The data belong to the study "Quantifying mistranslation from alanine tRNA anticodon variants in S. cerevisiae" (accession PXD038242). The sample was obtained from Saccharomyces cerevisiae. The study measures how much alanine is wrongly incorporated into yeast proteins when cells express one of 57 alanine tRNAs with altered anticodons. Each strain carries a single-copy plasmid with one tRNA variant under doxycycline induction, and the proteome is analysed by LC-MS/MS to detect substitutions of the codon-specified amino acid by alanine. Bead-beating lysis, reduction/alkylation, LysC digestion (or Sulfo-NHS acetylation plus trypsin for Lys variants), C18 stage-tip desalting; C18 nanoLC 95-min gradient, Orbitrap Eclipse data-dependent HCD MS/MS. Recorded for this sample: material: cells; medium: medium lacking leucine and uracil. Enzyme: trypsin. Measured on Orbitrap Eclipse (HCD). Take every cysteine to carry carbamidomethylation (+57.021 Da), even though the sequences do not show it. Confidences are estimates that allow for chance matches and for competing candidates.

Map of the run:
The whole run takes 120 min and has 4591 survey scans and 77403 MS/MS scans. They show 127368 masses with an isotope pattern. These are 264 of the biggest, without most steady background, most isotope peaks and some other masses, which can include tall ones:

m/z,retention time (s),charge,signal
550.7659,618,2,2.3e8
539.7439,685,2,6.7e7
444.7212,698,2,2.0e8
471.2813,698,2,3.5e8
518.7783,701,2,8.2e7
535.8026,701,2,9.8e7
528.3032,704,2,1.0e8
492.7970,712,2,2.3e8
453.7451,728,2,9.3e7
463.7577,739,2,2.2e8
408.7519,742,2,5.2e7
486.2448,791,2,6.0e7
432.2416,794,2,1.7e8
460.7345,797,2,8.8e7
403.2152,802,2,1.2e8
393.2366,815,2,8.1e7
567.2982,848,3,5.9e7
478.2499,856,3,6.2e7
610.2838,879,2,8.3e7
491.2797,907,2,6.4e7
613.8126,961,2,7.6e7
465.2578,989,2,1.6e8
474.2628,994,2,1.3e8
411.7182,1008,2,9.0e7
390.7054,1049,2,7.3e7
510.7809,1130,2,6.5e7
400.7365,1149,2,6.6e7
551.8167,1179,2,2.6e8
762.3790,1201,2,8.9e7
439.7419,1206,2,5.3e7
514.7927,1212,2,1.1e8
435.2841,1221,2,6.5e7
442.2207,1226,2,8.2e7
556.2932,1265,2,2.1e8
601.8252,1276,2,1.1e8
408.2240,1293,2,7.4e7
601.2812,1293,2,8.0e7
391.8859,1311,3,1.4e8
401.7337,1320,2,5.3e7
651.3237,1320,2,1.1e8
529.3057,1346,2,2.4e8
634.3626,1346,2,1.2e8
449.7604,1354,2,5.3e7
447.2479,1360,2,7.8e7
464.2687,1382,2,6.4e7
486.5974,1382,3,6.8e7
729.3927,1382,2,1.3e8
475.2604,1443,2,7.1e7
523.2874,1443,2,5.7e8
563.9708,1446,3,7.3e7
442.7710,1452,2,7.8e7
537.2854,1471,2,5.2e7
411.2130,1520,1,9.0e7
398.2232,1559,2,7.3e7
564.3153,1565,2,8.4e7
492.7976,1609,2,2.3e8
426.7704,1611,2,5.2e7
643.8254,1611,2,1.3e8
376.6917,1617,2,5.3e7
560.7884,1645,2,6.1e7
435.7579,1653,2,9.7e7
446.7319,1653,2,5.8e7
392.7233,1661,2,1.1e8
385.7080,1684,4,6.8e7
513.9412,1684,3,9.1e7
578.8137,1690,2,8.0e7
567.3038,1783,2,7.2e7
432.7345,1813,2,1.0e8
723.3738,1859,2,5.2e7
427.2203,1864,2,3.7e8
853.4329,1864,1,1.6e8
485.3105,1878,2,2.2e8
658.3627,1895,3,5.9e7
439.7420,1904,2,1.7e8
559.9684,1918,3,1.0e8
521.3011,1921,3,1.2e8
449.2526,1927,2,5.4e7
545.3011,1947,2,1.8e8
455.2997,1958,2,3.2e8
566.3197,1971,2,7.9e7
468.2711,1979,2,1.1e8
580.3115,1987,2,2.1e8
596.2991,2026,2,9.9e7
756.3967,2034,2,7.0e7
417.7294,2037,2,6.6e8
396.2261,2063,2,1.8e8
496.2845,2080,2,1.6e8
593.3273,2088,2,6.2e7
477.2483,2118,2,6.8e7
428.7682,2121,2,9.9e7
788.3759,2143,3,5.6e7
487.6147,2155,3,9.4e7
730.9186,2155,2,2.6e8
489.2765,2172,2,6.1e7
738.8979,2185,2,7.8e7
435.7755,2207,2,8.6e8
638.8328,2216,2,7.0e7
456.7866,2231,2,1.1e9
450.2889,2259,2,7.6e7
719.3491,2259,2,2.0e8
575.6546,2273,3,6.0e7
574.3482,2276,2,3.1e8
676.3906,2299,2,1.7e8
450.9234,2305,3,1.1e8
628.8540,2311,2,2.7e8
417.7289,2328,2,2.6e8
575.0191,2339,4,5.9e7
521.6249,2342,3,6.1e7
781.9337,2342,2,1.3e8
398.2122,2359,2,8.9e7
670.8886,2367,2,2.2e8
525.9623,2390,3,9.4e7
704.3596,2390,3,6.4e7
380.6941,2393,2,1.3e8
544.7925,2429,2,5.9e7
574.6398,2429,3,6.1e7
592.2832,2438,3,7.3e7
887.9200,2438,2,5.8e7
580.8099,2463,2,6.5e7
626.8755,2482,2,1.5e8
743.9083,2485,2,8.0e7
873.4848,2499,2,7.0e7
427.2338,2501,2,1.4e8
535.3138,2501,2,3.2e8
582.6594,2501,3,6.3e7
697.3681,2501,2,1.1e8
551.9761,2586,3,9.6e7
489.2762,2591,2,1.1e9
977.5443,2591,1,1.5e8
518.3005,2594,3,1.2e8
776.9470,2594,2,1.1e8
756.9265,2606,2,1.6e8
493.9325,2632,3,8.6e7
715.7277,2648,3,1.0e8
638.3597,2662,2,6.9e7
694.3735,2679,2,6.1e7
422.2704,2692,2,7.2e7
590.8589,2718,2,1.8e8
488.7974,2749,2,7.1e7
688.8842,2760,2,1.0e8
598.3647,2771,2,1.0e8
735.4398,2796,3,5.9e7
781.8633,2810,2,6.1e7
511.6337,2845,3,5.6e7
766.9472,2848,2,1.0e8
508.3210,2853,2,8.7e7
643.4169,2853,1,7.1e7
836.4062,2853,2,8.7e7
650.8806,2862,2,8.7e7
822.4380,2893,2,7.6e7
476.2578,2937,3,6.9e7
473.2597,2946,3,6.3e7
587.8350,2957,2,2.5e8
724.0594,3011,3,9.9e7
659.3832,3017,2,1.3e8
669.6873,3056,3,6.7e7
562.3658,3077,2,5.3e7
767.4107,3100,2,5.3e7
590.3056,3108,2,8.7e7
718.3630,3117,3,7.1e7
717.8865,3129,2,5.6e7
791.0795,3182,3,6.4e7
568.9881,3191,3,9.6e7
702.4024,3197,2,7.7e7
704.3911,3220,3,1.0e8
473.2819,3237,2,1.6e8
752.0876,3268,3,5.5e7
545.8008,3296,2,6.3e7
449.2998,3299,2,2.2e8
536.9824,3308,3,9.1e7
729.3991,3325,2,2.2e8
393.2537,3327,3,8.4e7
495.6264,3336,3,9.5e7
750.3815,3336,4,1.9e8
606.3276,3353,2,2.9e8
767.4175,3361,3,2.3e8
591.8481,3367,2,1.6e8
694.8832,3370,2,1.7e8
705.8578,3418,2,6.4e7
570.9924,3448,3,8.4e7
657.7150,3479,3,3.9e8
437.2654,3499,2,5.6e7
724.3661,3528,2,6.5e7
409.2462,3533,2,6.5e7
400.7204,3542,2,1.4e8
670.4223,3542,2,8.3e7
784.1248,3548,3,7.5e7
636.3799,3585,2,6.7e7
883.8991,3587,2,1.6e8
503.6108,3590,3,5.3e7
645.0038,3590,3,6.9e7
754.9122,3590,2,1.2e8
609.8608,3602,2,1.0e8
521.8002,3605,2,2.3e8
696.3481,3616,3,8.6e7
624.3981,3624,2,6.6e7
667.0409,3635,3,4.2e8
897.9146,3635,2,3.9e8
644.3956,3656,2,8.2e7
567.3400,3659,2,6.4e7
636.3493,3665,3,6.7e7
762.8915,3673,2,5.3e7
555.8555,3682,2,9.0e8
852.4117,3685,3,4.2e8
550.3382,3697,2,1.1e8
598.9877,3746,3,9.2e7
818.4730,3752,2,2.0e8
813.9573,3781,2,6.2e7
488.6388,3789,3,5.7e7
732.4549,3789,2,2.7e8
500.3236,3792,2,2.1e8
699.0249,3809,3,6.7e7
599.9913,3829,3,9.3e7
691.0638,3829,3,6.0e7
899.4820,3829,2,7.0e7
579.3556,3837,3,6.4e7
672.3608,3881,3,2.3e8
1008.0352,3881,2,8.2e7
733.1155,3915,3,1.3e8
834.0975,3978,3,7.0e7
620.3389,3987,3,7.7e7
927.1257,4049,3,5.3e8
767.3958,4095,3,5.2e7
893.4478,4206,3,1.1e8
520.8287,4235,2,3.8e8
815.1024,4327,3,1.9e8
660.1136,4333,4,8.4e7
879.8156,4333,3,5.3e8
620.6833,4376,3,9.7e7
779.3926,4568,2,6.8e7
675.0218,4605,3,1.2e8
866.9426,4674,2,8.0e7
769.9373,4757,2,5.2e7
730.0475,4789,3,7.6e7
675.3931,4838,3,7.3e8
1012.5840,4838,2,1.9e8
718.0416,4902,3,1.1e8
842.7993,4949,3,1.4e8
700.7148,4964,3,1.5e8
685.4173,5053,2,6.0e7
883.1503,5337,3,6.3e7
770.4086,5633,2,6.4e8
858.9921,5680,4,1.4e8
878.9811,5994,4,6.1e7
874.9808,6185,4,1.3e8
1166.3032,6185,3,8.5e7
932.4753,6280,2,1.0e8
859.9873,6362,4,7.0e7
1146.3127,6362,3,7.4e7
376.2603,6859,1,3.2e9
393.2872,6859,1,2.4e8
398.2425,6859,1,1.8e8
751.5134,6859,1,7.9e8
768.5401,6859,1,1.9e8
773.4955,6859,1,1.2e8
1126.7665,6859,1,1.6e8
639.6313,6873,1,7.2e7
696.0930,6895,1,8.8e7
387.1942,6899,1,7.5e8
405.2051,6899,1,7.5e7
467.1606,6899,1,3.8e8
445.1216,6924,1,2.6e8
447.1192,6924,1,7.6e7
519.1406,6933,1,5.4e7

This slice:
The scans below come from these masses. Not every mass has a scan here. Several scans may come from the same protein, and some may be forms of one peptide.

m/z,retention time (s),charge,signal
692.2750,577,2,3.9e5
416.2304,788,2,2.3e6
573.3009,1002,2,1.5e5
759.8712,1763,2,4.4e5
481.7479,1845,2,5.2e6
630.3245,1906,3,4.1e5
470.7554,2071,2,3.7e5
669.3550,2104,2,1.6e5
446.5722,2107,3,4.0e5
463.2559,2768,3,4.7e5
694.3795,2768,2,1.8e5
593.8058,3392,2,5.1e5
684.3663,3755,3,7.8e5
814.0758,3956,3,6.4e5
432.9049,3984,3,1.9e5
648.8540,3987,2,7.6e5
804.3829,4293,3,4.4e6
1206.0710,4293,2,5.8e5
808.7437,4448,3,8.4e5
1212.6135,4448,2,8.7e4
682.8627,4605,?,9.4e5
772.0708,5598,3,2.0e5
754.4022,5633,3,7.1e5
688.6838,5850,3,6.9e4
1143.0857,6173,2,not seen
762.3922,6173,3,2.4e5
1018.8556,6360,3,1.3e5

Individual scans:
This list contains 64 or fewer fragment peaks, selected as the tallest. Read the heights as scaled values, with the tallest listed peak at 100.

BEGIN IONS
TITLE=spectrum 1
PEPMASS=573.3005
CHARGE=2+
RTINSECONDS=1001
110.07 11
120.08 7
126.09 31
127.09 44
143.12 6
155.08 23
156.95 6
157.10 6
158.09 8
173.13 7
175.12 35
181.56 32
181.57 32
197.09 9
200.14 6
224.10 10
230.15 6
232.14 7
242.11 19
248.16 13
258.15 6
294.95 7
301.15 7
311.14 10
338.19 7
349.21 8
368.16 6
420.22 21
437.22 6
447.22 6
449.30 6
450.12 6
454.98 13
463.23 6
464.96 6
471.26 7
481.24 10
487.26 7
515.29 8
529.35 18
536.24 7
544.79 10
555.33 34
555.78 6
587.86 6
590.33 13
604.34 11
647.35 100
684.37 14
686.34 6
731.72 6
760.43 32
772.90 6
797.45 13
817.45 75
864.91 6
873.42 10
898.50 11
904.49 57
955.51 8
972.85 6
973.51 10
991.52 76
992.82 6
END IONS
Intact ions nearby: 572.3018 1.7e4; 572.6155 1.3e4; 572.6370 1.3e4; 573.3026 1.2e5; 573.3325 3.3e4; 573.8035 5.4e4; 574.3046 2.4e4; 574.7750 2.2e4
Peak assignments:
- y6, 647.35
- y10, 991.52
- y8, 817.45
- y9, 904.49
- a2, 127.09
- y1, 175.12
- y7, 760.43
- imm K(ac)-NH3, 126.09
- b2, 155.08
- y4, 420.22
- b3, 242.11
- y5, 590.33
- b6-H2O, 481.24
- y10-H2O, 973.51
- y11^2, 544.79
- b4-H2O, 311.14
- b3-H2O, 224.10
- y1-NH3, 158.09
- y2, 232.14
- y10-H2O^2, 487.26
- int(SGL), 258.15
- imm K(ac), 143.12
- b5-H2O, 368.16
What it could be:
  GPSSGLGK[+42.0106]TSGR, probability 0.99
Source protein: Large ribosomal subunit protein uL15m (MRPL10, P36520)

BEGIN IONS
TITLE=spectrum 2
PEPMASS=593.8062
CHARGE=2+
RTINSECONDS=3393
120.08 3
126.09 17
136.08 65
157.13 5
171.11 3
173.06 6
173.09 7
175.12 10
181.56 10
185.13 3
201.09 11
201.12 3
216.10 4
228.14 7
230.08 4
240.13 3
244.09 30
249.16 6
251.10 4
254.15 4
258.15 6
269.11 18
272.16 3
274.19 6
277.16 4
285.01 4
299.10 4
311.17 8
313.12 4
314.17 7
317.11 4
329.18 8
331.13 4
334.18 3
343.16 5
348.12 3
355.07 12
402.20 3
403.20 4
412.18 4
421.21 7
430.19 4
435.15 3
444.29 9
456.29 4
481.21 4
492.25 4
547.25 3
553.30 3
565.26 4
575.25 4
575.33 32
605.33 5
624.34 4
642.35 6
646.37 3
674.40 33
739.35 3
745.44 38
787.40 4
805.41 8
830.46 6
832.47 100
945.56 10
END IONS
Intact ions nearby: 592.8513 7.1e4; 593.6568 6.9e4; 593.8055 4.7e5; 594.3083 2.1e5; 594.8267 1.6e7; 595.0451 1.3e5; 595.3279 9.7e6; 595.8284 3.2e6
Peak assignments:
- imm Y, 136.08
- y2, 269.11
- imm K(ac)-NH3, 126.09
- b2, 201.09
- int(ASK[+42.0106]-H2O), 311.17
- int(ASK[+42.0106]), 329.18
- b7, 805.41
- a2, 173.09
- int(SK[+42.0106]Y), 421.21
- b3, 314.17
- b6, 642.35
- b6-H2O, 624.34
- int(ASK[+42.0106]Y), 492.25
- b7-H2O, 787.40
- int(SK[+42.0106]Y-H2O), 403.20
- y2-H2O, 251.10
- int(LAS-H2O), 254.15
- int(LAS), 272.16
What it could be:
  AELASK[+42.0106]YIYS, probability 0.80
  another sequence or form, probability 0.20
Source protein: Conserved oligomeric Golgi complex subunit 8 (COG8, Q04632), if the peptide is right

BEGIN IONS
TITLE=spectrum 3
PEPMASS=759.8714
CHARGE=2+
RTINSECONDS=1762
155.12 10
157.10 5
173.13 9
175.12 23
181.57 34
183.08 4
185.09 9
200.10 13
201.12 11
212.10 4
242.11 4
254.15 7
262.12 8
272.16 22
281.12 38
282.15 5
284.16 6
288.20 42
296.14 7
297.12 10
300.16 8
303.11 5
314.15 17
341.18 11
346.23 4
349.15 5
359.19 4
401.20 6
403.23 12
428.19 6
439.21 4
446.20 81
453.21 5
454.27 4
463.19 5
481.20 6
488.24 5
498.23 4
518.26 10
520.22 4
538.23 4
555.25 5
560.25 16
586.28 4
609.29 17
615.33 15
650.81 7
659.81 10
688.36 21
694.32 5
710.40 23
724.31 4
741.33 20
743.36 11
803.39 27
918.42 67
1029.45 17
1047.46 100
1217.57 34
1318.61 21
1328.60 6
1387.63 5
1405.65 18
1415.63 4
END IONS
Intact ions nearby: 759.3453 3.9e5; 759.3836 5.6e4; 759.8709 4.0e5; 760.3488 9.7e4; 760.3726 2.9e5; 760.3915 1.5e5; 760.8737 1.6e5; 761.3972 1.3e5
Peak assignments:
- y8, 1047.46
- y7, 918.42
- y2, 288.20
- y9, 1217.57
- y6, 803.39
- y1, 175.12
- int(TK[+42.0106]), 272.16
- y10, 1318.61
- y5, 688.36
- y11, 1405.65
- y9^2, 609.29
- y8-H2O, 1029.45
- y3, 403.23
- int(STK[+42.0106]-H2O), 341.18
- b2, 201.12
- y4, 518.26
- y10^2, 659.81
- a2, 173.13
- int(K[+42.0106]E), 300.16
- y10-H2O^2, 650.81
- int(TK[+42.0106]-H2O), 254.15
- b3-H2O, 284.16
- int(TK[+42.0106]E), 401.20
- y11-H2O^2, 694.32
- y11-H2O, 1387.63
- int(STK[+42.0106]E), 488.24
- int(K[+42.0106]E-H2O), 282.15
- b4-H2O, 454.27
- int(STK[+42.0106]), 359.19
What it could be:
  ISTK[+42.0106]EDDK[+42.0106]DDIR, probability 0.90
Source protein: Conserved oligomeric Golgi complex subunit 8 (COG8, Q04632)

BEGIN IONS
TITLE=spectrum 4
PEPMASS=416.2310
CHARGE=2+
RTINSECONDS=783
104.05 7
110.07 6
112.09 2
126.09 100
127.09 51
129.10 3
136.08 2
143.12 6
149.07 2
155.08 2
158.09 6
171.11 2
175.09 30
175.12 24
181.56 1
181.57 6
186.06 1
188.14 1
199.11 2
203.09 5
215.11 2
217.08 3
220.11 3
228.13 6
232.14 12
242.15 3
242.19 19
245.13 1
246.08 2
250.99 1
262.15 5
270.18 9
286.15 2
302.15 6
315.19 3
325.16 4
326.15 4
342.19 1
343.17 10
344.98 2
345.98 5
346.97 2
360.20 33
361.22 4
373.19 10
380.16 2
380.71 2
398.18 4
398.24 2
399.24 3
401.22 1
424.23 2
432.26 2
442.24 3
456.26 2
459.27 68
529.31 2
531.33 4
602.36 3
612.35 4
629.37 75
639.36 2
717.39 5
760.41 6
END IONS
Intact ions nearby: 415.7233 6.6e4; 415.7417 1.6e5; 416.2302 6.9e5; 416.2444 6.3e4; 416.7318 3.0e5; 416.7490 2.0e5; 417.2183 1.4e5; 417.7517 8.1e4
Peak assignments:
- imm K(ac)-NH3, 126.09
- y5, 629.37
- y4, 459.27
- y3, 360.20
- a2, 175.09
- y1, 175.12
- int(K[+42.0106]V-CO), 242.19
- y2, 232.14
- y3-NH3, 343.17
- b3, 373.19
- int(K[+42.0106]V), 270.18
- imm M, 104.05
- y6, 760.41
- int(MK[+42.0106]), 302.15
- imm K(ac), 143.12
- y1-NH3, 158.09
- int(VQ), 228.13
- b2, 203.09
- y5-NH3, 612.35
- y4-NH3, 442.24
- y5^2, 315.19
- y2-NH3, 215.11
- y6^2, 380.71
- imm R-NH3, 112.09
- int(K[+42.0106]VQ), 398.24
- y3-H2O, 342.19
- int(MK[+42.0106]V), 401.22
What it could be:
  AMK[+42.0106]VQGR, probability 0.99
Source protein: High-affinity glutamine permease (GNP1, P48813) (or a close relative)

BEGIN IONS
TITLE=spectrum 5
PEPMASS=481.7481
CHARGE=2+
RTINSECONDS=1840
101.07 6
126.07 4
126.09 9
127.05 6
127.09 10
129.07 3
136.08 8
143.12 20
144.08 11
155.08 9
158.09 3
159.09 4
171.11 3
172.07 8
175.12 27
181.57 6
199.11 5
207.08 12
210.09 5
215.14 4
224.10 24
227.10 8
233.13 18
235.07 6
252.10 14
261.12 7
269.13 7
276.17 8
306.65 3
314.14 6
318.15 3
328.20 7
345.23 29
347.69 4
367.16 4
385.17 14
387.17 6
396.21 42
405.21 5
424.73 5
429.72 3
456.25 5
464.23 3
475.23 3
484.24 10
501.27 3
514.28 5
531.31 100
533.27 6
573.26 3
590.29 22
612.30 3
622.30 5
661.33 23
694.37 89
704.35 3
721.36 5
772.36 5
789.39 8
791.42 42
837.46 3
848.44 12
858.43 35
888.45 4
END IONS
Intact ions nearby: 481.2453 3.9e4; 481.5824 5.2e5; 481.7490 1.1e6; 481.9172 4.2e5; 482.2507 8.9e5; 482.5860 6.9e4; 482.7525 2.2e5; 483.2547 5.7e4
Peak assignments:
- y3, 531.31
- y4, 694.37
- y5, 791.42
- y5^2, 396.21
- y2, 345.23
- y1, 175.12
- imm K(ac), 143.12
- int(PY-CO), 233.13
- b3-NH3, 252.10
- y6, 848.44
- a2, 144.08
- int(GP-CO), 127.09
- int(GP), 155.08
- imm K(ac)-NH3, 126.09
- b2, 172.07
- imm Y, 136.08
- b3, 269.13
- y2-NH3, 328.20
- int(PY), 261.12
- y6^2, 424.73
- y3-NH3, 514.28
- imm W, 159.09
- y4^2, 347.69
- int(GPY), 318.15
- y1-NH3, 158.09
What it could be:
  NGPYWK[+42.0106]R, probability 0.99
Source protein: High-affinity glutamine permease (GNP1, P48813) (or a close relative)

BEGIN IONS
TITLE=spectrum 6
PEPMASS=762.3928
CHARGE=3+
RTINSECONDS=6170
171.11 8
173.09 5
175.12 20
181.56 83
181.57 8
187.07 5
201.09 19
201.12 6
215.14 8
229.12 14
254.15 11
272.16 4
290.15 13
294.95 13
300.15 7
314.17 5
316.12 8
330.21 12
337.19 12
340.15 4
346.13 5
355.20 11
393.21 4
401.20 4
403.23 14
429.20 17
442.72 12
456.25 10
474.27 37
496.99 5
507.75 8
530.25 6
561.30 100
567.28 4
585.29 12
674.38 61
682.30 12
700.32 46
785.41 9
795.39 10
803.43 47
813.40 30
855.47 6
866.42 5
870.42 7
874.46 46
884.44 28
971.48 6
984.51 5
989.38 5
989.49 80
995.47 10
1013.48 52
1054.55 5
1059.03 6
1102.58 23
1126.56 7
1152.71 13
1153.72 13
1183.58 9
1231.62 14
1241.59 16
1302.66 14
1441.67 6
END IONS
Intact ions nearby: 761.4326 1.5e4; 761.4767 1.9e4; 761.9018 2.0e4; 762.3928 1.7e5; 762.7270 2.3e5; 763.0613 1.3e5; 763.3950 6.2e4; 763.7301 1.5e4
Peak assignments:
- y5, 561.30
- y9, 989.49
- y6, 674.38
- y7, 803.43
- y8, 874.46
- y4, 474.27
- y10, 1102.58
- y1, 175.12
- int(AE), 201.09
- int(EDIA), 429.20
- y11, 1231.62
- y12, 1302.66
- int(DI), 229.12
- y3, 403.23
- y2, 290.15
- int(PGSITE), 585.29
- int(PGSI), 355.20
- int(VPG), 254.15
- int(PGSIT), 456.25
- y7-H2O, 785.41
- b12, 1183.58
- int(IT), 215.14
- int(DAE), 316.12
- b2, 171.11
- b9, 870.42
- int(DIA), 300.15
- int(SI), 201.12
- y9-H2O, 971.48
- b11, 1054.55
- int(AE-CO), 173.09
- int(IAE), 314.17
- int(TED), 346.13
- int(DA), 187.07
- int(AELS), 401.20
- int(LSA), 272.16
What it could be:
  AVPGSITEDIAEIDAELSALDR, probability 0.98
Source protein: Conserved oligomeric Golgi complex subunit 8 (COG8, Q04632)

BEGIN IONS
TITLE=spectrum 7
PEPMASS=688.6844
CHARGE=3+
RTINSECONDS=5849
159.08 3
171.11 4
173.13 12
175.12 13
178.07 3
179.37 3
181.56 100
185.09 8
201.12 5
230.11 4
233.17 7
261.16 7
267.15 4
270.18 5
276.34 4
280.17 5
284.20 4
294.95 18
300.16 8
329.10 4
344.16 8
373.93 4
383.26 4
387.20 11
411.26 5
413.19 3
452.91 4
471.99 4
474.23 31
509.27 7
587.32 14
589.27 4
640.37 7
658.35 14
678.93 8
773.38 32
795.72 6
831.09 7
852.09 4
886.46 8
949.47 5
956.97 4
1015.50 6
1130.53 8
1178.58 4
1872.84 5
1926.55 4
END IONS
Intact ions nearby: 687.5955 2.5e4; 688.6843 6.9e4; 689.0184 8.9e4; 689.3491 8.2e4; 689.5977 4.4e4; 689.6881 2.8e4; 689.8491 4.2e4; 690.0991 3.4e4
Peak assignments:
- y7, 773.38
- y4, 474.23
- y6, 658.35
- y5, 587.32
- y1, 175.12
- y3, 387.20
- y10, 1130.53
- int(IDA), 300.16
- y8, 886.46
- b7, 640.37
- b6-H2O, 509.27
- y9, 1015.50
- int(PSII), 411.26
- b11, 1178.58
- b3, 230.11
- b2, 159.08
What it could be:
  SAAPSIIFFDEIDALSPDR, probability 0.99
Source protein: ATPase family gene 2 protein (AFG2, P32794)

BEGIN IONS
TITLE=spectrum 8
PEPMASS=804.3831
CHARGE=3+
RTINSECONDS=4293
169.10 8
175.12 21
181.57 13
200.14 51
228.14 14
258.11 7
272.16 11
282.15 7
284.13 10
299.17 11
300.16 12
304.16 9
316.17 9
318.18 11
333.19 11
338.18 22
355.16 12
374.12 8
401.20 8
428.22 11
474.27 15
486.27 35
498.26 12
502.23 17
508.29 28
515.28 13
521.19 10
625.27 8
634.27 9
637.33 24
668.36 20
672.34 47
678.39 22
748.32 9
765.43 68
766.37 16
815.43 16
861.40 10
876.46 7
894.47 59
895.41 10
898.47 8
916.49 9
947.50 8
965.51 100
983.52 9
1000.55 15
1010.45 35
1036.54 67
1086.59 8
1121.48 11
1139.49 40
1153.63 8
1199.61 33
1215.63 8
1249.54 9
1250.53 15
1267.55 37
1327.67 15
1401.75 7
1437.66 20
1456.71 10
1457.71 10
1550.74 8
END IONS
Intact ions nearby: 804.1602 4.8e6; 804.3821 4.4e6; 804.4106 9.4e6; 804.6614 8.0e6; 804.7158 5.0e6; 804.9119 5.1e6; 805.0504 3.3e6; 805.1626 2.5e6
Peak assignments:
- a2, 200.14
- y8, 1139.49
- y9, 1267.55
- y7, 1010.45
- y4, 637.33
- y1, 175.12
- y10, 1437.66
- y5, 766.37
- y3, 474.27
- y9-NH3, 1250.53
- b2, 228.14
- int(K[+42.0106]QE), 428.22
- y8-H2O, 1121.48
- b7, 861.40
- int(FDEE), 521.19
- y9-H2O, 1249.54
- b6, 748.32
- y2, 304.16
- y9^2, 634.27
- int(DEE), 374.12
- y9-H2O^2, 625.27
- y11, 1550.74
What it could be:
  NIFDEELLK[+42.0106]QEDEEYK[+42.0106]ER, probability 0.90
Source protein: High-affinity glutamine permease (GNP1, P48813)

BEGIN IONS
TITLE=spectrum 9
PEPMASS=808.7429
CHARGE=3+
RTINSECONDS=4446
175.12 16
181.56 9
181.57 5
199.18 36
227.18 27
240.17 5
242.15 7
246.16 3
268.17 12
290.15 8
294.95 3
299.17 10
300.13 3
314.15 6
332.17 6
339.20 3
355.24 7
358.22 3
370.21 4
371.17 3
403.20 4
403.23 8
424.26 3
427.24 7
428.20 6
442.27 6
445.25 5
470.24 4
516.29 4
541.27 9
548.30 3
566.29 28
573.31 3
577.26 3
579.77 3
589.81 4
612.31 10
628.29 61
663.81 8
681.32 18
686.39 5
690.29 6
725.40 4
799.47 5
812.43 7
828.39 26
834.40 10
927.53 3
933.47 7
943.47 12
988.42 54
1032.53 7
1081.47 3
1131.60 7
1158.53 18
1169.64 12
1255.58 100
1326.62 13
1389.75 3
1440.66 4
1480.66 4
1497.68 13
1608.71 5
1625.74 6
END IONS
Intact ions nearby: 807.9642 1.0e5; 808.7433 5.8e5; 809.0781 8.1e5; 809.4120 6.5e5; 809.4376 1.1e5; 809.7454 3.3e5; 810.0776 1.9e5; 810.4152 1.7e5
Peak assignments:
- y9, 1255.58
- y9^2, 628.29
- y7, 988.42
- a2, 199.18
- y4, 566.29
- b2, 227.18
- y6, 828.39
- y8, 1158.53
- y5, 681.32
- y1, 175.12
- y12, 1497.68
- y10, 1326.62
- int(PK[+42.0106]), 268.17
- b11, 1169.64
- int(K[+42.0106]Q), 299.17
- y3, 403.23
- y2, 290.15
- y10^2, 663.81
- int(AK[+42.0106]), 242.15
- int(LAK[+42.0106]), 355.24
- b4-H2O, 427.24
- int(LMS-H2O), 314.15
- int(LMS), 332.17
- y13, 1625.74
- int(SLAK[+42.0106]), 442.27
- int(PK[+42.0106]CFD), 690.29
- int(PK[+42.0106]C), 428.20
- b4, 445.25
- y13-NH3, 1608.71
- b7, 799.47
- int(PK[+42.0106]-CO), 240.17
- int(K[+42.0106]QGN), 470.24
- y11, 1440.66
- y12-NH3, 1480.66
- int(MSLA), 403.20
- int(AK[+42.0106]Q), 370.21
- b3, 358.22
- b8, 927.53
- int(APK[+42.0106]), 339.20
- int(QGNA), 371.17
- int(QGN), 300.13
- y8^2, 579.77
What it could be:
  ILMSLAK[+42.0106]QGNAPK[+42.0106]CFDYIDR, probability 0.90
Source protein: High-affinity glutamine permease (GNP1, P48813)

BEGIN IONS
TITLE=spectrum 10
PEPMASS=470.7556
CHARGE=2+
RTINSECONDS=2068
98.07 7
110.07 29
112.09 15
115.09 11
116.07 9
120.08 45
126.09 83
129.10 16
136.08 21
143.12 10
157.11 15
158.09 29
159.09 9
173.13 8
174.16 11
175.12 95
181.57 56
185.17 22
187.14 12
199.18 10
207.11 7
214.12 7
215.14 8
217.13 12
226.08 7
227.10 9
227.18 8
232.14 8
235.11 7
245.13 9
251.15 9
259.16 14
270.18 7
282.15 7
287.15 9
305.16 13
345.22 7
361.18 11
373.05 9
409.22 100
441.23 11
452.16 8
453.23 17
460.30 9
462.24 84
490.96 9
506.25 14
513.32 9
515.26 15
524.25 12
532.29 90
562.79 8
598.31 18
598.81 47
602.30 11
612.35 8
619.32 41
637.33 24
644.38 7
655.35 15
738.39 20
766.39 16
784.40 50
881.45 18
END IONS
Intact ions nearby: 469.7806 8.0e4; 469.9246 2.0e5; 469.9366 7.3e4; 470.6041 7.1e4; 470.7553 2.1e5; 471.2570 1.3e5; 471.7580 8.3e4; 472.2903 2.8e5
Peak assignments:
- y3, 409.22
- y1, 175.12
- b4, 532.29
- precursor-NH3^2, 462.24
- y6, 784.40
- imm F, 120.08
- b5, 619.32
- y1-NH3, 158.09
- y5, 637.33
- a6, 738.39
- b6, 766.39
- b4-NH3, 515.26
- imm R-NH3, 112.09
- y1-H2O, 157.11
- y2-NH3, 305.16
- y4, 524.25
- b5-NH3, 602.30
- b2-NH3, 287.15
- int(SF), 235.11
- int(SF-CO), 207.11
What it could be:
  RFIDSFR, probability 0.99
Source protein: High-affinity glutamine permease (GNP1, P48813)

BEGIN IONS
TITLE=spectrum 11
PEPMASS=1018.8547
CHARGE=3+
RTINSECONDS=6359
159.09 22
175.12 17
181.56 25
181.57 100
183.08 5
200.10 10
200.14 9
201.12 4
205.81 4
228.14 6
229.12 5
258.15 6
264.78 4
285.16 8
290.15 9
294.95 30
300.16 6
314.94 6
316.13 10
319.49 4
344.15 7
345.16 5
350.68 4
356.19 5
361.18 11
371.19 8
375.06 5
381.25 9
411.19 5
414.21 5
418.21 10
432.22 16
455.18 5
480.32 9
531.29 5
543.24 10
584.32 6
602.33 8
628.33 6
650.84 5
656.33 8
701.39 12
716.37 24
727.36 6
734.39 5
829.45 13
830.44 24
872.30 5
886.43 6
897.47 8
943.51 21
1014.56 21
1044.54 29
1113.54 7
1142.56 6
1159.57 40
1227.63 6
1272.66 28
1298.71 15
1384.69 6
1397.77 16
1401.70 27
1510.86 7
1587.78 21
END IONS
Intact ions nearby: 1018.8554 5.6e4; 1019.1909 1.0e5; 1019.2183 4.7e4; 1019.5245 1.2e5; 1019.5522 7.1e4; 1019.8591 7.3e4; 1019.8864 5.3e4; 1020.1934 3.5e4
Peak assignments:
- y10, 1159.57
- y9, 1044.54
- y11, 1272.66
- y12, 1401.70
- y6, 716.37
- imm W, 159.09
- y13, 1587.78
- y1, 175.12
- y4, 432.22
- y7, 829.45
- y3, 361.18
- int(WE), 316.13
- b5, 543.24
- b2, 200.10
- y2, 290.15
- int(NI-CO), 200.14
- int(NK[+42.0106]), 285.16
- b8, 897.47
- b6, 656.33
- y5, 602.33
- int(LEQ), 371.19
- int(LDD), 344.15
- a6, 628.33
- b7, 727.36
- int(K[+42.0106]S), 258.15
- int(DIA), 300.16
- y5-H2O, 584.32
- int(NI), 228.14
- int(NK[+42.0106]A), 356.19
- b2-NH3, 183.08
- b13^2, 734.39
- y4-H2O, 414.21
- b4-NH3, 411.19
- int(LD), 229.12
- int(SL), 201.12
What it could be:
  AQLDDIAK[+42.0106]SLEQLWELDTNINK[+42.0106]AADR, probability 0.90
Source protein: Conserved oligomeric Golgi complex subunit 8 (COG8, Q04632)

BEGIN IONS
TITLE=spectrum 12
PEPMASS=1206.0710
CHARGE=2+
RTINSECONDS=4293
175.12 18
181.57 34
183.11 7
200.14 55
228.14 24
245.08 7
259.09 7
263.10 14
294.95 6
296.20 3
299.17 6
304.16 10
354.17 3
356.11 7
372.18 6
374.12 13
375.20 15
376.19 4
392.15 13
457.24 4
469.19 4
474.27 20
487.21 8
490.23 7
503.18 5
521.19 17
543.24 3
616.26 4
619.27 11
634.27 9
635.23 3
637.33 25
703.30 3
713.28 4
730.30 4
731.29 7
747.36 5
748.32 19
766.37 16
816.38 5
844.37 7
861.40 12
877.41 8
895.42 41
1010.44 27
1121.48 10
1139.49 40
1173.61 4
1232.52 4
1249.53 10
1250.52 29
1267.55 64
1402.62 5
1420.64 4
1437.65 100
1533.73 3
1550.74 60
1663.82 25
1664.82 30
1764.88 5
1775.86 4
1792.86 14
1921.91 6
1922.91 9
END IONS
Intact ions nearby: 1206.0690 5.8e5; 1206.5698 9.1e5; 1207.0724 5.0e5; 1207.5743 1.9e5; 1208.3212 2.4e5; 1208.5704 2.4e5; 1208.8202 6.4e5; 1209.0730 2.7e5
Same neutral mass as scan 8, in a different charge state and at about the same time. The peaks in common include scan 8's y4, y5, y7, y8, y9, y9^2, y10 and y11.
Peak assignments:
- y10, 1437.65
- y9, 1267.55
- y11, 1550.74
- a2, 200.14
- y6, 895.42
- y8, 1139.49
- y12 M+1, 1664.82
- y9-NH3, 1250.52
- y7, 1010.44
- y4, 637.33
- y12, 1663.82
- b2, 228.14
- y3, 474.27
- b6, 748.32
- y1, 175.12
- int(FDEE), 521.19
- y5, 766.37
- b3, 375.20
- y13, 1792.86
- int(FD), 263.10
- int(DEE), 374.12
- int(FDE), 392.15
- b7, 861.40
- b5, 619.27
- y2, 304.16
- y9-H2O, 1249.53
- y8-H2O, 1121.48
- y14 M+1, 1922.91
- y9^2, 634.27
- y6-H2O, 877.41
- int(DEEL), 487.21
- int(DE), 245.08
- b7-NH3, 844.37
- b4, 490.23
- int(DEE-H2O), 356.11
- int(EE), 259.09
- b6-NH3, 731.29
- int(EEL), 372.18
- y14, 1921.91
- int(K[+42.0106]Q), 299.17
- int(IFD), 376.19
- y10-NH3, 1420.64
- b6-H2O, 730.30
- y3-NH3, 457.24
- int(K[+42.0106]QED), 543.24
- int(EEL-H2O), 354.17
What it could be:
  NIFDEELLK[+42.0106]QEDEEYK[+42.0106]ER, probability 0.90
Source protein: High-affinity glutamine permease (GNP1, P48813)

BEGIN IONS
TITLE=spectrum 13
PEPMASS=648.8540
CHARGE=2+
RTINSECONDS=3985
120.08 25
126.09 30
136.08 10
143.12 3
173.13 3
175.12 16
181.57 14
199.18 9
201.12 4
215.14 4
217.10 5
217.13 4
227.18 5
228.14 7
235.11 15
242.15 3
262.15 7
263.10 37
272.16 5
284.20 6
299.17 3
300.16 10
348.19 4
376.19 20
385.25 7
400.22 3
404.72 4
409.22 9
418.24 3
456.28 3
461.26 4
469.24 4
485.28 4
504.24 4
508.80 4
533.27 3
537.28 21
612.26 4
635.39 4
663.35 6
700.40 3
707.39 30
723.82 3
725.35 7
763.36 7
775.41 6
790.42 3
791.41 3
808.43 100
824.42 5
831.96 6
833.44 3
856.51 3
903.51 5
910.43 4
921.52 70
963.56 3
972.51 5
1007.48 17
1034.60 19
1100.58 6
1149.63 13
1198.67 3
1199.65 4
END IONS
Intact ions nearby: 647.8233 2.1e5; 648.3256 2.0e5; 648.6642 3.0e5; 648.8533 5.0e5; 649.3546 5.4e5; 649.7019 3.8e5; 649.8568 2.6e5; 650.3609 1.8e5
Peak assignments:
- y6, 808.43
- y7, 921.52
- b2, 263.10
- imm K(ac)-NH3, 126.09
- y5, 707.39
- imm F, 120.08
- y4, 537.28
- b3, 376.19
- y8, 1034.60
- y1, 175.12
- a2, 235.11
- y9, 1149.63
- int(IL-CO), 199.18
- y3, 409.22
- y2, 262.15
- int(LTK[+42.0106]), 385.25
- y7-H2O, 903.51
- int(TK[+42.0106]), 272.16
- int(IL), 227.18
- int(LT), 215.14
- y8-H2O^2, 508.80
- a3, 348.19
- y7^2, 461.26
- y6^2, 404.72
- int(TK[+42.0106]Q), 400.22
- y6-NH3, 791.41
- y6-H2O, 790.42
- int(K[+42.0106]QFS), 533.27
- int(K[+42.0106]Q), 299.17
- imm K(ac), 143.12
What it could be:
  FDILTK[+42.0106]QFSR, probability 0.99
Source protein: ATPase family gene 2 protein (AFG2, P32794)

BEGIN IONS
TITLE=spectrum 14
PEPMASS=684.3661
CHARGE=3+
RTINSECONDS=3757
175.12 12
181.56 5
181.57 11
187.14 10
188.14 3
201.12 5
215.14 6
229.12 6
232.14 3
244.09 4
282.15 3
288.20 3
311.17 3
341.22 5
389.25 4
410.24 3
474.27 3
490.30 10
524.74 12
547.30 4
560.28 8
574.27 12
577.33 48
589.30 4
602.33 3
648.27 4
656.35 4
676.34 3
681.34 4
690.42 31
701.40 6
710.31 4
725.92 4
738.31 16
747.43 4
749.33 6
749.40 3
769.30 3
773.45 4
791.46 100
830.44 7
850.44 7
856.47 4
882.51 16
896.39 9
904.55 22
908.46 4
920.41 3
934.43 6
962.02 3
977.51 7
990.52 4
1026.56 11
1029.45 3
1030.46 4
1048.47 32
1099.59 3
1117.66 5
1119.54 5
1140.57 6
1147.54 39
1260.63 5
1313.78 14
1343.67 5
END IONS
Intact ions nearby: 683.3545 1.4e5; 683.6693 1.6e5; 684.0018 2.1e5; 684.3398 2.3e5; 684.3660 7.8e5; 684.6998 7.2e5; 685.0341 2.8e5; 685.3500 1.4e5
Peak assignments:
- y7, 791.46
- y5, 577.33
- b11, 1147.54
- b10, 1048.47
- y6, 690.42
- y8, 904.55
- b7, 738.31
- y12, 1313.78
- y1, 175.12
- b10^2, 524.74
- b11^2, 574.27
- int(IT-CO), 187.14
- y4, 490.30
- b9, 934.43
- int(IT), 215.14
- b12, 1260.63
- int(LS), 201.12
- a11, 1119.54
- b13-H2O, 1343.67
- y10, 1117.66
- y7-H2O, 773.45
- b3, 244.09
- a7, 710.31
- b10-H2O, 1030.46
- b13^2, 681.34
- y3, 389.25
- y18^2, 990.52
- y13^2, 725.92
- y2, 288.20
- y17^2, 962.02
- int(PVN), 311.17
- int(PVNV), 410.24
What it could be:
  AGDEEVHPVNVITLSTTIR, probability 0.99
Source protein: ATPase family gene 2 protein (AFG2, P32794)
Apparently also in the isolation window: EVYFELNGELR, charge 2, m/z 684.85; its peaks: b2 229.12, y4 474.27, y6 701.40, y7 830.44, y8 977.51, y9 1140.57

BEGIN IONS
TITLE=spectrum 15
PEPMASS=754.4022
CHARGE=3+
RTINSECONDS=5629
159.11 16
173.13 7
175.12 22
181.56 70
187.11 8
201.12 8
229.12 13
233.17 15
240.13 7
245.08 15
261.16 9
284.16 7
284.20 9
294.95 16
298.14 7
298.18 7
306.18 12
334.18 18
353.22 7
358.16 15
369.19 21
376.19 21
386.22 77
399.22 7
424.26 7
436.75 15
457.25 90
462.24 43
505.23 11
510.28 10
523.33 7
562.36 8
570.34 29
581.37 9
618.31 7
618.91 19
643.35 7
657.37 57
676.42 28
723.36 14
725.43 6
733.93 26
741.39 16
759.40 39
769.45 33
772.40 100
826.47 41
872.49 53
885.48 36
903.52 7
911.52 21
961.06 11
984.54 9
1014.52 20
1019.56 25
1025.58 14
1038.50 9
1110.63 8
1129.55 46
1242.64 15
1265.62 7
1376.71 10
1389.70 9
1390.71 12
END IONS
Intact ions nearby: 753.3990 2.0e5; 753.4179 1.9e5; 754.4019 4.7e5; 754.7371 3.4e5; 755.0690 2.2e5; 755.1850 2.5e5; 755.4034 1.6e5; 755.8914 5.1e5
Peak assignments:
- y7, 772.40
- y4, 457.25
- y3, 386.22
- y6, 657.37
- b7, 872.49
- y10, 1129.55
- b3, 462.24
- b6, 759.40
- y8, 885.48
- y5, 570.34
- b8, 1019.56
- y1, 175.12
- int(FID), 376.19
- y3-NH3, 369.19
- y9, 1014.52
- b2, 334.18
- b6-H2O, 741.39
- b7^2, 436.75
- int(IDE), 358.16
- int(DE), 245.08
- int(IF-CO), 233.17
- y11, 1242.64
- int(ID), 229.12
- a2, 306.18
- y12 M+1, 1390.71
- int(FIDE), 505.23
- b11, 1376.71
- b8^2, 510.28
- int(IF), 261.16
- y12, 1389.70
- int(SI), 201.12
- int(SI-CO), 173.13
- int(PSI), 298.18
What it could be:
  K[+42.0106]YQPSIIFIDEIDSIAPNR, probability 0.90
  [+42.0106]-KYQPSIIFIDEIDSIAPNR, probability 0.10
Source protein: ATPase family gene 2 protein (AFG2, P32794)

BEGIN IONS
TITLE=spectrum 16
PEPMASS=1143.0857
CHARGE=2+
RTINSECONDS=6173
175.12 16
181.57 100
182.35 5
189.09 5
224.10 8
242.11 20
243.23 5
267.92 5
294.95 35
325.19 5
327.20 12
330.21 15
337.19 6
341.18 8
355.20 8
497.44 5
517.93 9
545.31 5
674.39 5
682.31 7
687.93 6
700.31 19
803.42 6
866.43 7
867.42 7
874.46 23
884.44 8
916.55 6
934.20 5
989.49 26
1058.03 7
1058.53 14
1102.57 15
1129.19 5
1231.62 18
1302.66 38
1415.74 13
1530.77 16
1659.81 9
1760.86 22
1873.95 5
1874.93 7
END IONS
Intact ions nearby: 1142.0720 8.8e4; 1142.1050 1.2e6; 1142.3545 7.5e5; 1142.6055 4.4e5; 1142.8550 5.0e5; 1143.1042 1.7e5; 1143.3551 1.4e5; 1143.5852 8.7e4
The same neutral mass as scan 6, at another charge and at about the same time. Shared peaks include that scan's y1, y7, y8, y9, y10, y11 and y12.
Peak assignments:
- y12, 1302.66
- y9, 989.49
- y8, 874.46
- y16, 1760.86
- int(PGS), 242.11
- y11, 1231.62
- y1, 175.12
- y14, 1530.77
- y10, 1102.57
- y20^2 M+1, 1058.53
- y13, 1415.74
- y15, 1659.81
- int(PGSI), 355.20
- int(PGS-H2O), 224.10
- int(VPGS), 341.18
- y20^2, 1058.03
- y7, 803.42
- b4, 325.19
- y17, 1873.95
What it could be:
  AVPGSITEDIAEIDAELSALDR, probability 0.99
Source protein: Conserved oligomeric Golgi complex subunit 8 (COG8, Q04632)

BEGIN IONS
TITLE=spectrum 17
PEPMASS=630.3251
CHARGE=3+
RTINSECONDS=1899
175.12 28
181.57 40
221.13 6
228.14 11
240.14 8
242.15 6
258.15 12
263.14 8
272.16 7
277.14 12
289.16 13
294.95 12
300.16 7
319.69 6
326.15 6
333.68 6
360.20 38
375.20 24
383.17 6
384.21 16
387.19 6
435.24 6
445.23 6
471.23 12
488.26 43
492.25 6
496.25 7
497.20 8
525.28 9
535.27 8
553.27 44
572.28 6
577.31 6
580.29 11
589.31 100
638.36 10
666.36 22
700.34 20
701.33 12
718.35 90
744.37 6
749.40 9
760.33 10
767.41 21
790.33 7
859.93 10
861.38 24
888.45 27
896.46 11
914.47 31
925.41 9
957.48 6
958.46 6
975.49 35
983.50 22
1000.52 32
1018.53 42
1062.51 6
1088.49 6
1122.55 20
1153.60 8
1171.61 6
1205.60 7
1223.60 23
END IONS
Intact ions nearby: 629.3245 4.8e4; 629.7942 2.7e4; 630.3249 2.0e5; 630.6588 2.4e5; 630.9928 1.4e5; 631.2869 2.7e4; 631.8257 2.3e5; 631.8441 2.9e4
Peak assignments:
- y5, 589.31
- y6, 718.35
- b5, 553.27
- y4, 488.26
- y3, 360.20
- y8, 975.49
- b8, 914.47
- y1, 175.12
- y7, 888.45
- b7-H2O^2, 375.20
- y10, 1223.60
- b9-H2O, 983.50
- b6, 666.36
- b7, 767.41
- y6-H2O, 700.34
- y9, 1122.55
- b7^2, 384.21
- y2, 289.16
- int(SK[+42.0106]), 258.15
- b5^2, 277.14
- y6-NH3, 701.33
- y4-NH3, 471.23
- b2, 228.14
- b8-H2O, 896.46
- y15^2, 859.93
- a6, 638.36
- a5, 525.28
- b7-H2O, 749.40
- int(SK[+42.0106]-H2O), 240.14
- b10-H2O, 1153.60
- b5-H2O, 535.27
- y10-H2O, 1205.60
- int(K[+42.0106]E-CO), 272.16
- int(K[+42.0106]E), 300.16
- b10-H2O^2, 577.31
- int(SK[+42.0106]E), 387.19
- y8-NH3, 958.46
- b10, 1171.61
- y8-H2O, 957.48
- b6^2, 333.68
- int(GSTH), 383.17
- y5-NH3, 572.28
- b9-H2O^2, 492.25
- int(STH), 326.15
What it could be:
  K[+42.0106]GSTHITFSK[+42.0106]ETQANR, probability 0.90
Source protein: ATPase family gene 2 protein (AFG2, P32794)

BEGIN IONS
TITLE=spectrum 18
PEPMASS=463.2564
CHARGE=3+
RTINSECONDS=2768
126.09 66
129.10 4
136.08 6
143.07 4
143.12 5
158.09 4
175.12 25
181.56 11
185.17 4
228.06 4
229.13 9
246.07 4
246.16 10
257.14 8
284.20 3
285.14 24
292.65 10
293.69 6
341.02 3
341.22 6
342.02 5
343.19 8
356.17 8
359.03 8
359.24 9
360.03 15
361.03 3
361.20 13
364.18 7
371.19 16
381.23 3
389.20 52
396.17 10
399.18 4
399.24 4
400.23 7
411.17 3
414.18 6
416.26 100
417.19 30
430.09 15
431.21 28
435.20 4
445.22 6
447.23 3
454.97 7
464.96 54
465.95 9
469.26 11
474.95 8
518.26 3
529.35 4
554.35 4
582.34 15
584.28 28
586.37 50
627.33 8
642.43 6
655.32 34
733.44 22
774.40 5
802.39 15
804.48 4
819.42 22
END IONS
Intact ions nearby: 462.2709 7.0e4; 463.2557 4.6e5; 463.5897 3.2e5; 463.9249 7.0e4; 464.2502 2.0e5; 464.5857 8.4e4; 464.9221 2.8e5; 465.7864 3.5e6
Peak assignments:
- y4, 416.26
- imm K(ac)-NH3, 126.09
- y5, 586.37
- b5, 655.32
- b4, 584.28
- y1, 175.12
- b2, 285.14
- y6, 733.44
- b6, 802.39
- b4^2, 292.65
- b3-H2O, 396.17
- y2, 246.16
- y3, 359.24
- y2-NH3, 229.13
- a2, 257.14
- a5, 627.33
- y5^2, 293.69
- int(K[+42.0106]GI), 341.22
- b3, 414.18
- imm K(ac), 143.12
- a6, 774.40
- y1-NH3, 158.09
- y7, 804.48
- b2^2, 143.07
- y4-NH3, 399.24
- int(FEK[+42.0106]), 447.23
- int(FEK[+42.0106]A), 518.26
What it could be:
  HFEK[+42.0106]AFK[+42.0106]GIAR, probability 0.90
Source protein: ATPase family gene 2 protein (AFG2, P32794)

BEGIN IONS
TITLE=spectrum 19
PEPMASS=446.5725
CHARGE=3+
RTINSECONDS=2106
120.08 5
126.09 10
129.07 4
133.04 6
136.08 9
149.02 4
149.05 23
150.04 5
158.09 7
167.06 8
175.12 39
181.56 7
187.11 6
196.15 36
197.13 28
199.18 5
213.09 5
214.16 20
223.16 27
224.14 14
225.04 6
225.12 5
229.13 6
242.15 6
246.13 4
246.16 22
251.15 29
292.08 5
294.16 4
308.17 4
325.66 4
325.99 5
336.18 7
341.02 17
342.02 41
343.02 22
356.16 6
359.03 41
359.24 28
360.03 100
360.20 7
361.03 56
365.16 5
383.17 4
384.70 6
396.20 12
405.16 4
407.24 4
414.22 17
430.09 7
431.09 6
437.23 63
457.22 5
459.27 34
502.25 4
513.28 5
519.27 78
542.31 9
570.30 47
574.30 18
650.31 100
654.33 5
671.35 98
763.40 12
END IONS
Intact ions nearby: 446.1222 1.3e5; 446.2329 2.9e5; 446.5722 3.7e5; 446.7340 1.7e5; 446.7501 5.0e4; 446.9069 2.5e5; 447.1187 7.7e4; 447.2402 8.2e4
Peak assignments:
- y6, 671.35
- b5, 570.30
- y1, 175.12
- y4, 459.27
- b2, 251.15
- a2, 223.16
- y2, 246.16
- y5, 574.30
- b3, 414.22
- b3-H2O, 396.20
- imm Y, 136.08
- a5, 542.31
- y3, 360.20
- y6^2, 336.18
- y1-NH3, 158.09
- y7^2, 384.70
- y2-NH3, 229.13
- b4, 513.28
- y6-NH3, 654.33
What it could be:
  HIYVGPPDVNAR, probability 0.99
Source protein: ATPase family gene 2 protein (AFG2, P32794)
Apparently also in the isolation window: QLMCLAR, charge 2, m/z 446.23; its peaks: b2 242.15, y3 359.24, y4 519.27, y5 650.31, y6 763.40

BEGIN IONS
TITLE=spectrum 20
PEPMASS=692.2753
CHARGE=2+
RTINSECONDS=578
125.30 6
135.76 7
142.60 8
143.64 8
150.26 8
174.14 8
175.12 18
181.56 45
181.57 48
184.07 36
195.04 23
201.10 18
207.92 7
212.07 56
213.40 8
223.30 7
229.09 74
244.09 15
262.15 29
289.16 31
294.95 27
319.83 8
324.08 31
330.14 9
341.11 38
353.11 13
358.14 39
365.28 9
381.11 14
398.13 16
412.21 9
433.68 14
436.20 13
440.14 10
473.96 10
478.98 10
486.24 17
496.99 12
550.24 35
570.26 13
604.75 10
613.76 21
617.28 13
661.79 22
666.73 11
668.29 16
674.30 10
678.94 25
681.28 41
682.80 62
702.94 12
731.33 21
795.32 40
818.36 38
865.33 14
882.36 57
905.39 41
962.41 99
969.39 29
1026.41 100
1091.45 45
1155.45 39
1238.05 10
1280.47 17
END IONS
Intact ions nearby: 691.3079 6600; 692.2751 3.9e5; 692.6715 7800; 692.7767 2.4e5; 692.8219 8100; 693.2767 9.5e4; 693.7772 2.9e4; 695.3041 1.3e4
Peak assignments:
- y9, 1026.41
- y9-CH4SO, 962.41
- b2, 229.09
- y7, 882.36
- b2-NH3, 212.07
- y10-CH4SO, 1091.45
- y5, 681.28
- y8-CH4SO, 905.39
- y6, 795.32
- b3, 358.14
- y10, 1155.45
- y7-CH4SO, 818.36
- b3-NH3, 341.11
- y4, 550.24
- y2, 289.16
- y8, 969.39
- y6-CH4SO, 731.33
- y1, 175.12
- a2, 201.10
- y4-CH4SO, 486.24
- b4-NH3, 398.13
- int(NE), 244.09
- y7-NH3, 865.33
- y3, 436.20
- a3, 330.14
What it could be:
  NNEGSSNMNM[+15.9949]NR, probability 0.99
Source protein: High-affinity glutamine permease (GNP1, P48813)

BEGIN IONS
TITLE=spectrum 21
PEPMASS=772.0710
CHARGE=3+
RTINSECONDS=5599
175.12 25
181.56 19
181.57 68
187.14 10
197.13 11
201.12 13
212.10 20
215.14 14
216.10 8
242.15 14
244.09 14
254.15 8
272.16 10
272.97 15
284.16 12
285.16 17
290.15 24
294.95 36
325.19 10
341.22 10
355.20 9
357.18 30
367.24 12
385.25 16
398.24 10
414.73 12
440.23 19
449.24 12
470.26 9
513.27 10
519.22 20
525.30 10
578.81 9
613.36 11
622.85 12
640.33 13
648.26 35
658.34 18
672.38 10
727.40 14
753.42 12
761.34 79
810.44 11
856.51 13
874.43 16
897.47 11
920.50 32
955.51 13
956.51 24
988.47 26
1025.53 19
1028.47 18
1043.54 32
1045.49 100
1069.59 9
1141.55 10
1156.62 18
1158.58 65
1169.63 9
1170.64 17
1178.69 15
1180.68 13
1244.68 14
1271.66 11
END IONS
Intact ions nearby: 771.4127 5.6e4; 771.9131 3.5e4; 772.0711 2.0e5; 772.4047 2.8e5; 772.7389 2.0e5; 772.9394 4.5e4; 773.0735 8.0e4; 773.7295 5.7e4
Peak assignments:
- y9, 1045.49
- y6, 761.34
- y10, 1158.58
- y5, 648.26
- b9, 1043.54
- int(LEN), 357.18
- y8, 988.47
- y1, 175.12
- y2, 290.15
- y4, 519.22
- b9-H2O, 1025.53
- b10, 1156.62
- y9-NH3, 1028.47
- int(IGN), 285.16
- b3, 385.25
- y7, 874.43
- int(TL), 215.14
- int(EN), 244.09
- int(QI), 242.15
- b6, 727.40
- b17^2, 955.51
- b7^2, 414.73
- b8-H2O^2, 449.24
- b3-H2O, 367.24
- int(TL-H2O), 197.13
- b7-H2O, 810.44
- b8-H2O, 897.47
- y11, 1271.66
- b5, 613.36
- b2, 272.16
- int(IIGN), 398.24
- y10-NH3, 1141.55
- int(TL-CO), 187.14
- int(NIL), 341.22
- b9-H2O^2, 513.27
- int(NILE), 470.26
- b10^2, 578.81
- b6-H2O^2, 355.20
- int(NT), 216.10
- b2-H2O, 254.15
What it could be:
  K[+42.0106]TLLDNTSQIIGNILENDDR, probability 0.85
  [+42.0106]-KTLLDNTSQIIGNILENDDR, probability 0.10
Source protein: Conserved oligomeric Golgi complex subunit 8 (COG8, Q04632)

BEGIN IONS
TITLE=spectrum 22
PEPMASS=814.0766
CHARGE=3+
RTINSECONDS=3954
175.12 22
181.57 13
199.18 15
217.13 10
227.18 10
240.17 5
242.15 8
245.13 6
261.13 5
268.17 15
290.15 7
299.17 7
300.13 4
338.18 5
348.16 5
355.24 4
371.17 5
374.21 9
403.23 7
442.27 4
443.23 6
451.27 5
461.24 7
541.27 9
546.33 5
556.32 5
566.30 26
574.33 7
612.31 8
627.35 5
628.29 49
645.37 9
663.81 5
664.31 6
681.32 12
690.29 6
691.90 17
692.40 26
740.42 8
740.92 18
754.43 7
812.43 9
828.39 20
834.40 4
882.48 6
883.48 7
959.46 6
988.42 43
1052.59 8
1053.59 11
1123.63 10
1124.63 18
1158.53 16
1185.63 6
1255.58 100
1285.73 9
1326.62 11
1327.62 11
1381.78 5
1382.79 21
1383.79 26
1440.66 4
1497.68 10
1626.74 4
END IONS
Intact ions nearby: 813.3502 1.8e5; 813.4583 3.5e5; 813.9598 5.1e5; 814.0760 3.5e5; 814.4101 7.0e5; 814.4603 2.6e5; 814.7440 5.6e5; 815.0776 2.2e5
Relative to scan 9, this peptide measures about 16.00 Da heavier. Recurring here: scan 9's y7, y8, y9, y9^2, y10, y10^2, y11 and y12. Moved by the same mass: that scan's b3 to 374.21, b4 to 461.24, b11 to 1185.63.
Peak assignments:
- y9, 1255.58
- y9^2, 628.29
- y7, 988.42
- y4, 566.30
- y1, 175.12
- y6, 828.39
- y8, 1158.53
- int(PK[+42.0106]), 268.17
- a2, 199.18
- y5, 681.32
- y10 M+1, 1327.62
- y10, 1326.62
- b2, 227.18
- y12, 1497.68
- b6, 645.37
- b3, 374.21
- int(AK[+42.0106]), 242.15
- int(K[+42.0106]Q), 299.17
- y2, 290.15
- b5, 574.33
- b4, 461.24
- y3, 403.23
- int(PK[+42.0106]CFD), 690.29
- b4-H2O, 443.23
- b11, 1185.63
- y10^2 M+1, 664.31
- b5-H2O, 556.32
- int(PK[+42.0106]-CO), 240.17
- int(LM[+15.9949]S), 348.16
- a5, 546.33
- y10^2, 663.81
- int(LM[+15.9949]), 261.13
- b6-H2O, 627.35
- int(QGNA), 371.17
- int(LAK[+42.0106]), 355.24
- int(SLAK[+42.0106]), 442.27
- int(QGN), 300.13
- y11, 1440.66
What it could be:
  ILM[+15.9949]SLAK[+42.0106]QGNAPK[+42.0106]CFDYIDR, probability 0.90
Source protein: High-affinity glutamine permease (GNP1, P48813)

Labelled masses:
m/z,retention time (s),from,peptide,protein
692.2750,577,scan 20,NNEGSSNMNM[+15.9949]NR,GNP1
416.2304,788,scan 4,AMK[+42.0106]VQGR,GNP1 (or a close relative)
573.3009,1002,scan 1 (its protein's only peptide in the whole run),GPSSGLGK[+42.0106]TSGR,MRPL10 (rests on one peptide)
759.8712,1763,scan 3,ISTK[+42.0106]EDDK[+42.0106]DDIR,COG8
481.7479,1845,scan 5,NGPYWK[+42.0106]R,GNP1 (or a close relative)
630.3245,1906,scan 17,K[+42.0106]GSTHITFSK[+42.0106]ETQANR,AFG2
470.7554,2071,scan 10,RFIDSFR,GNP1
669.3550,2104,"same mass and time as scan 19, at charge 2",HIYVGPPDVNAR,AFG2
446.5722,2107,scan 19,HIYVGPPDVNAR,AFG2
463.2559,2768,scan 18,HFEK[+42.0106]AFK[+42.0106]GIAR,AFG2
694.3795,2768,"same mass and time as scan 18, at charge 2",HFEK[+42.0106]AFK[+42.0106]GIAR,AFG2
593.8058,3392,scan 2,AELASK[+42.0106]YIYS (uncertain),"COG8, if the peptide is right"
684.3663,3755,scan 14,AGDEEVHPVNVITLSTTIR,AFG2
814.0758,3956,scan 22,ILM[+15.9949]SLAK[+42.0106]QGNAPK[+42.0106]CFDYIDR,GNP1
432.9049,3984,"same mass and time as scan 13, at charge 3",FDILTK[+42.0106]QFSR,AFG2
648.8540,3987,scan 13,FDILTK[+42.0106]QFSR,AFG2
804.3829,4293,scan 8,NIFDEELLK[+42.0106]QEDEEYK[+42.0106]ER,GNP1
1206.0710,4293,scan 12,NIFDEELLK[+42.0106]QEDEEYK[+42.0106]ER,GNP1
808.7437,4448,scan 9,ILMSLAK[+42.0106]QGNAPK[+42.0106]CFDYIDR,GNP1
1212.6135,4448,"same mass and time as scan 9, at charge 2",ILMSLAK[+42.0106]QGNAPK[+42.0106]CFDYIDR,GNP1
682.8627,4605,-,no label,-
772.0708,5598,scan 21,K[+42.0106]TLLDNTSQIIGNILENDDR (site uncertain),COG8
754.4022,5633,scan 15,K[+42.0106]YQPSIIFIDEIDSIAPNR (site uncertain),AFG2
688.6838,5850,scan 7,SAAPSIIFFDEIDALSPDR,AFG2
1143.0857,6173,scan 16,AVPGSITEDIAEIDAELSALDR,COG8
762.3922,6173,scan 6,AVPGSITEDIAEIDAELSALDR,COG8
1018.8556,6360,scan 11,AQLDDIAK[+42.0106]SLEQLWELDTNINK[+42.0106]AADR,COG8

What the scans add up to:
- Scans 3, 6, 11, 16 and 21: 4 peptides of Conserved oligomeric Golgi complex subunit 8 (COG8, Q04632). These scans cover residues 44-65, 69-114 and 172-183 of its 607 residues. Scan 2 may belong here too.
- Scans 4, 5, 8, 9, 10, 12, 20 and 22: 6 peptides of High-affinity glutamine permease (GNP1, P48813). These scans cover residues 11-22, 79-85, 459-478, 536-542, 631-648 and 651-657 of its 663 residues. 2 of the peptides could also come from a close relative.
- Scans 7, 13, 14, 15, 17, 18 and 19: 7 peptides of ATPase family gene 2 protein (AFG2, P32794). These scans cover residues 85-103, 219-234, 336-354, 420-429, 607-625, 678-689 and 749-759 of its 780 residues.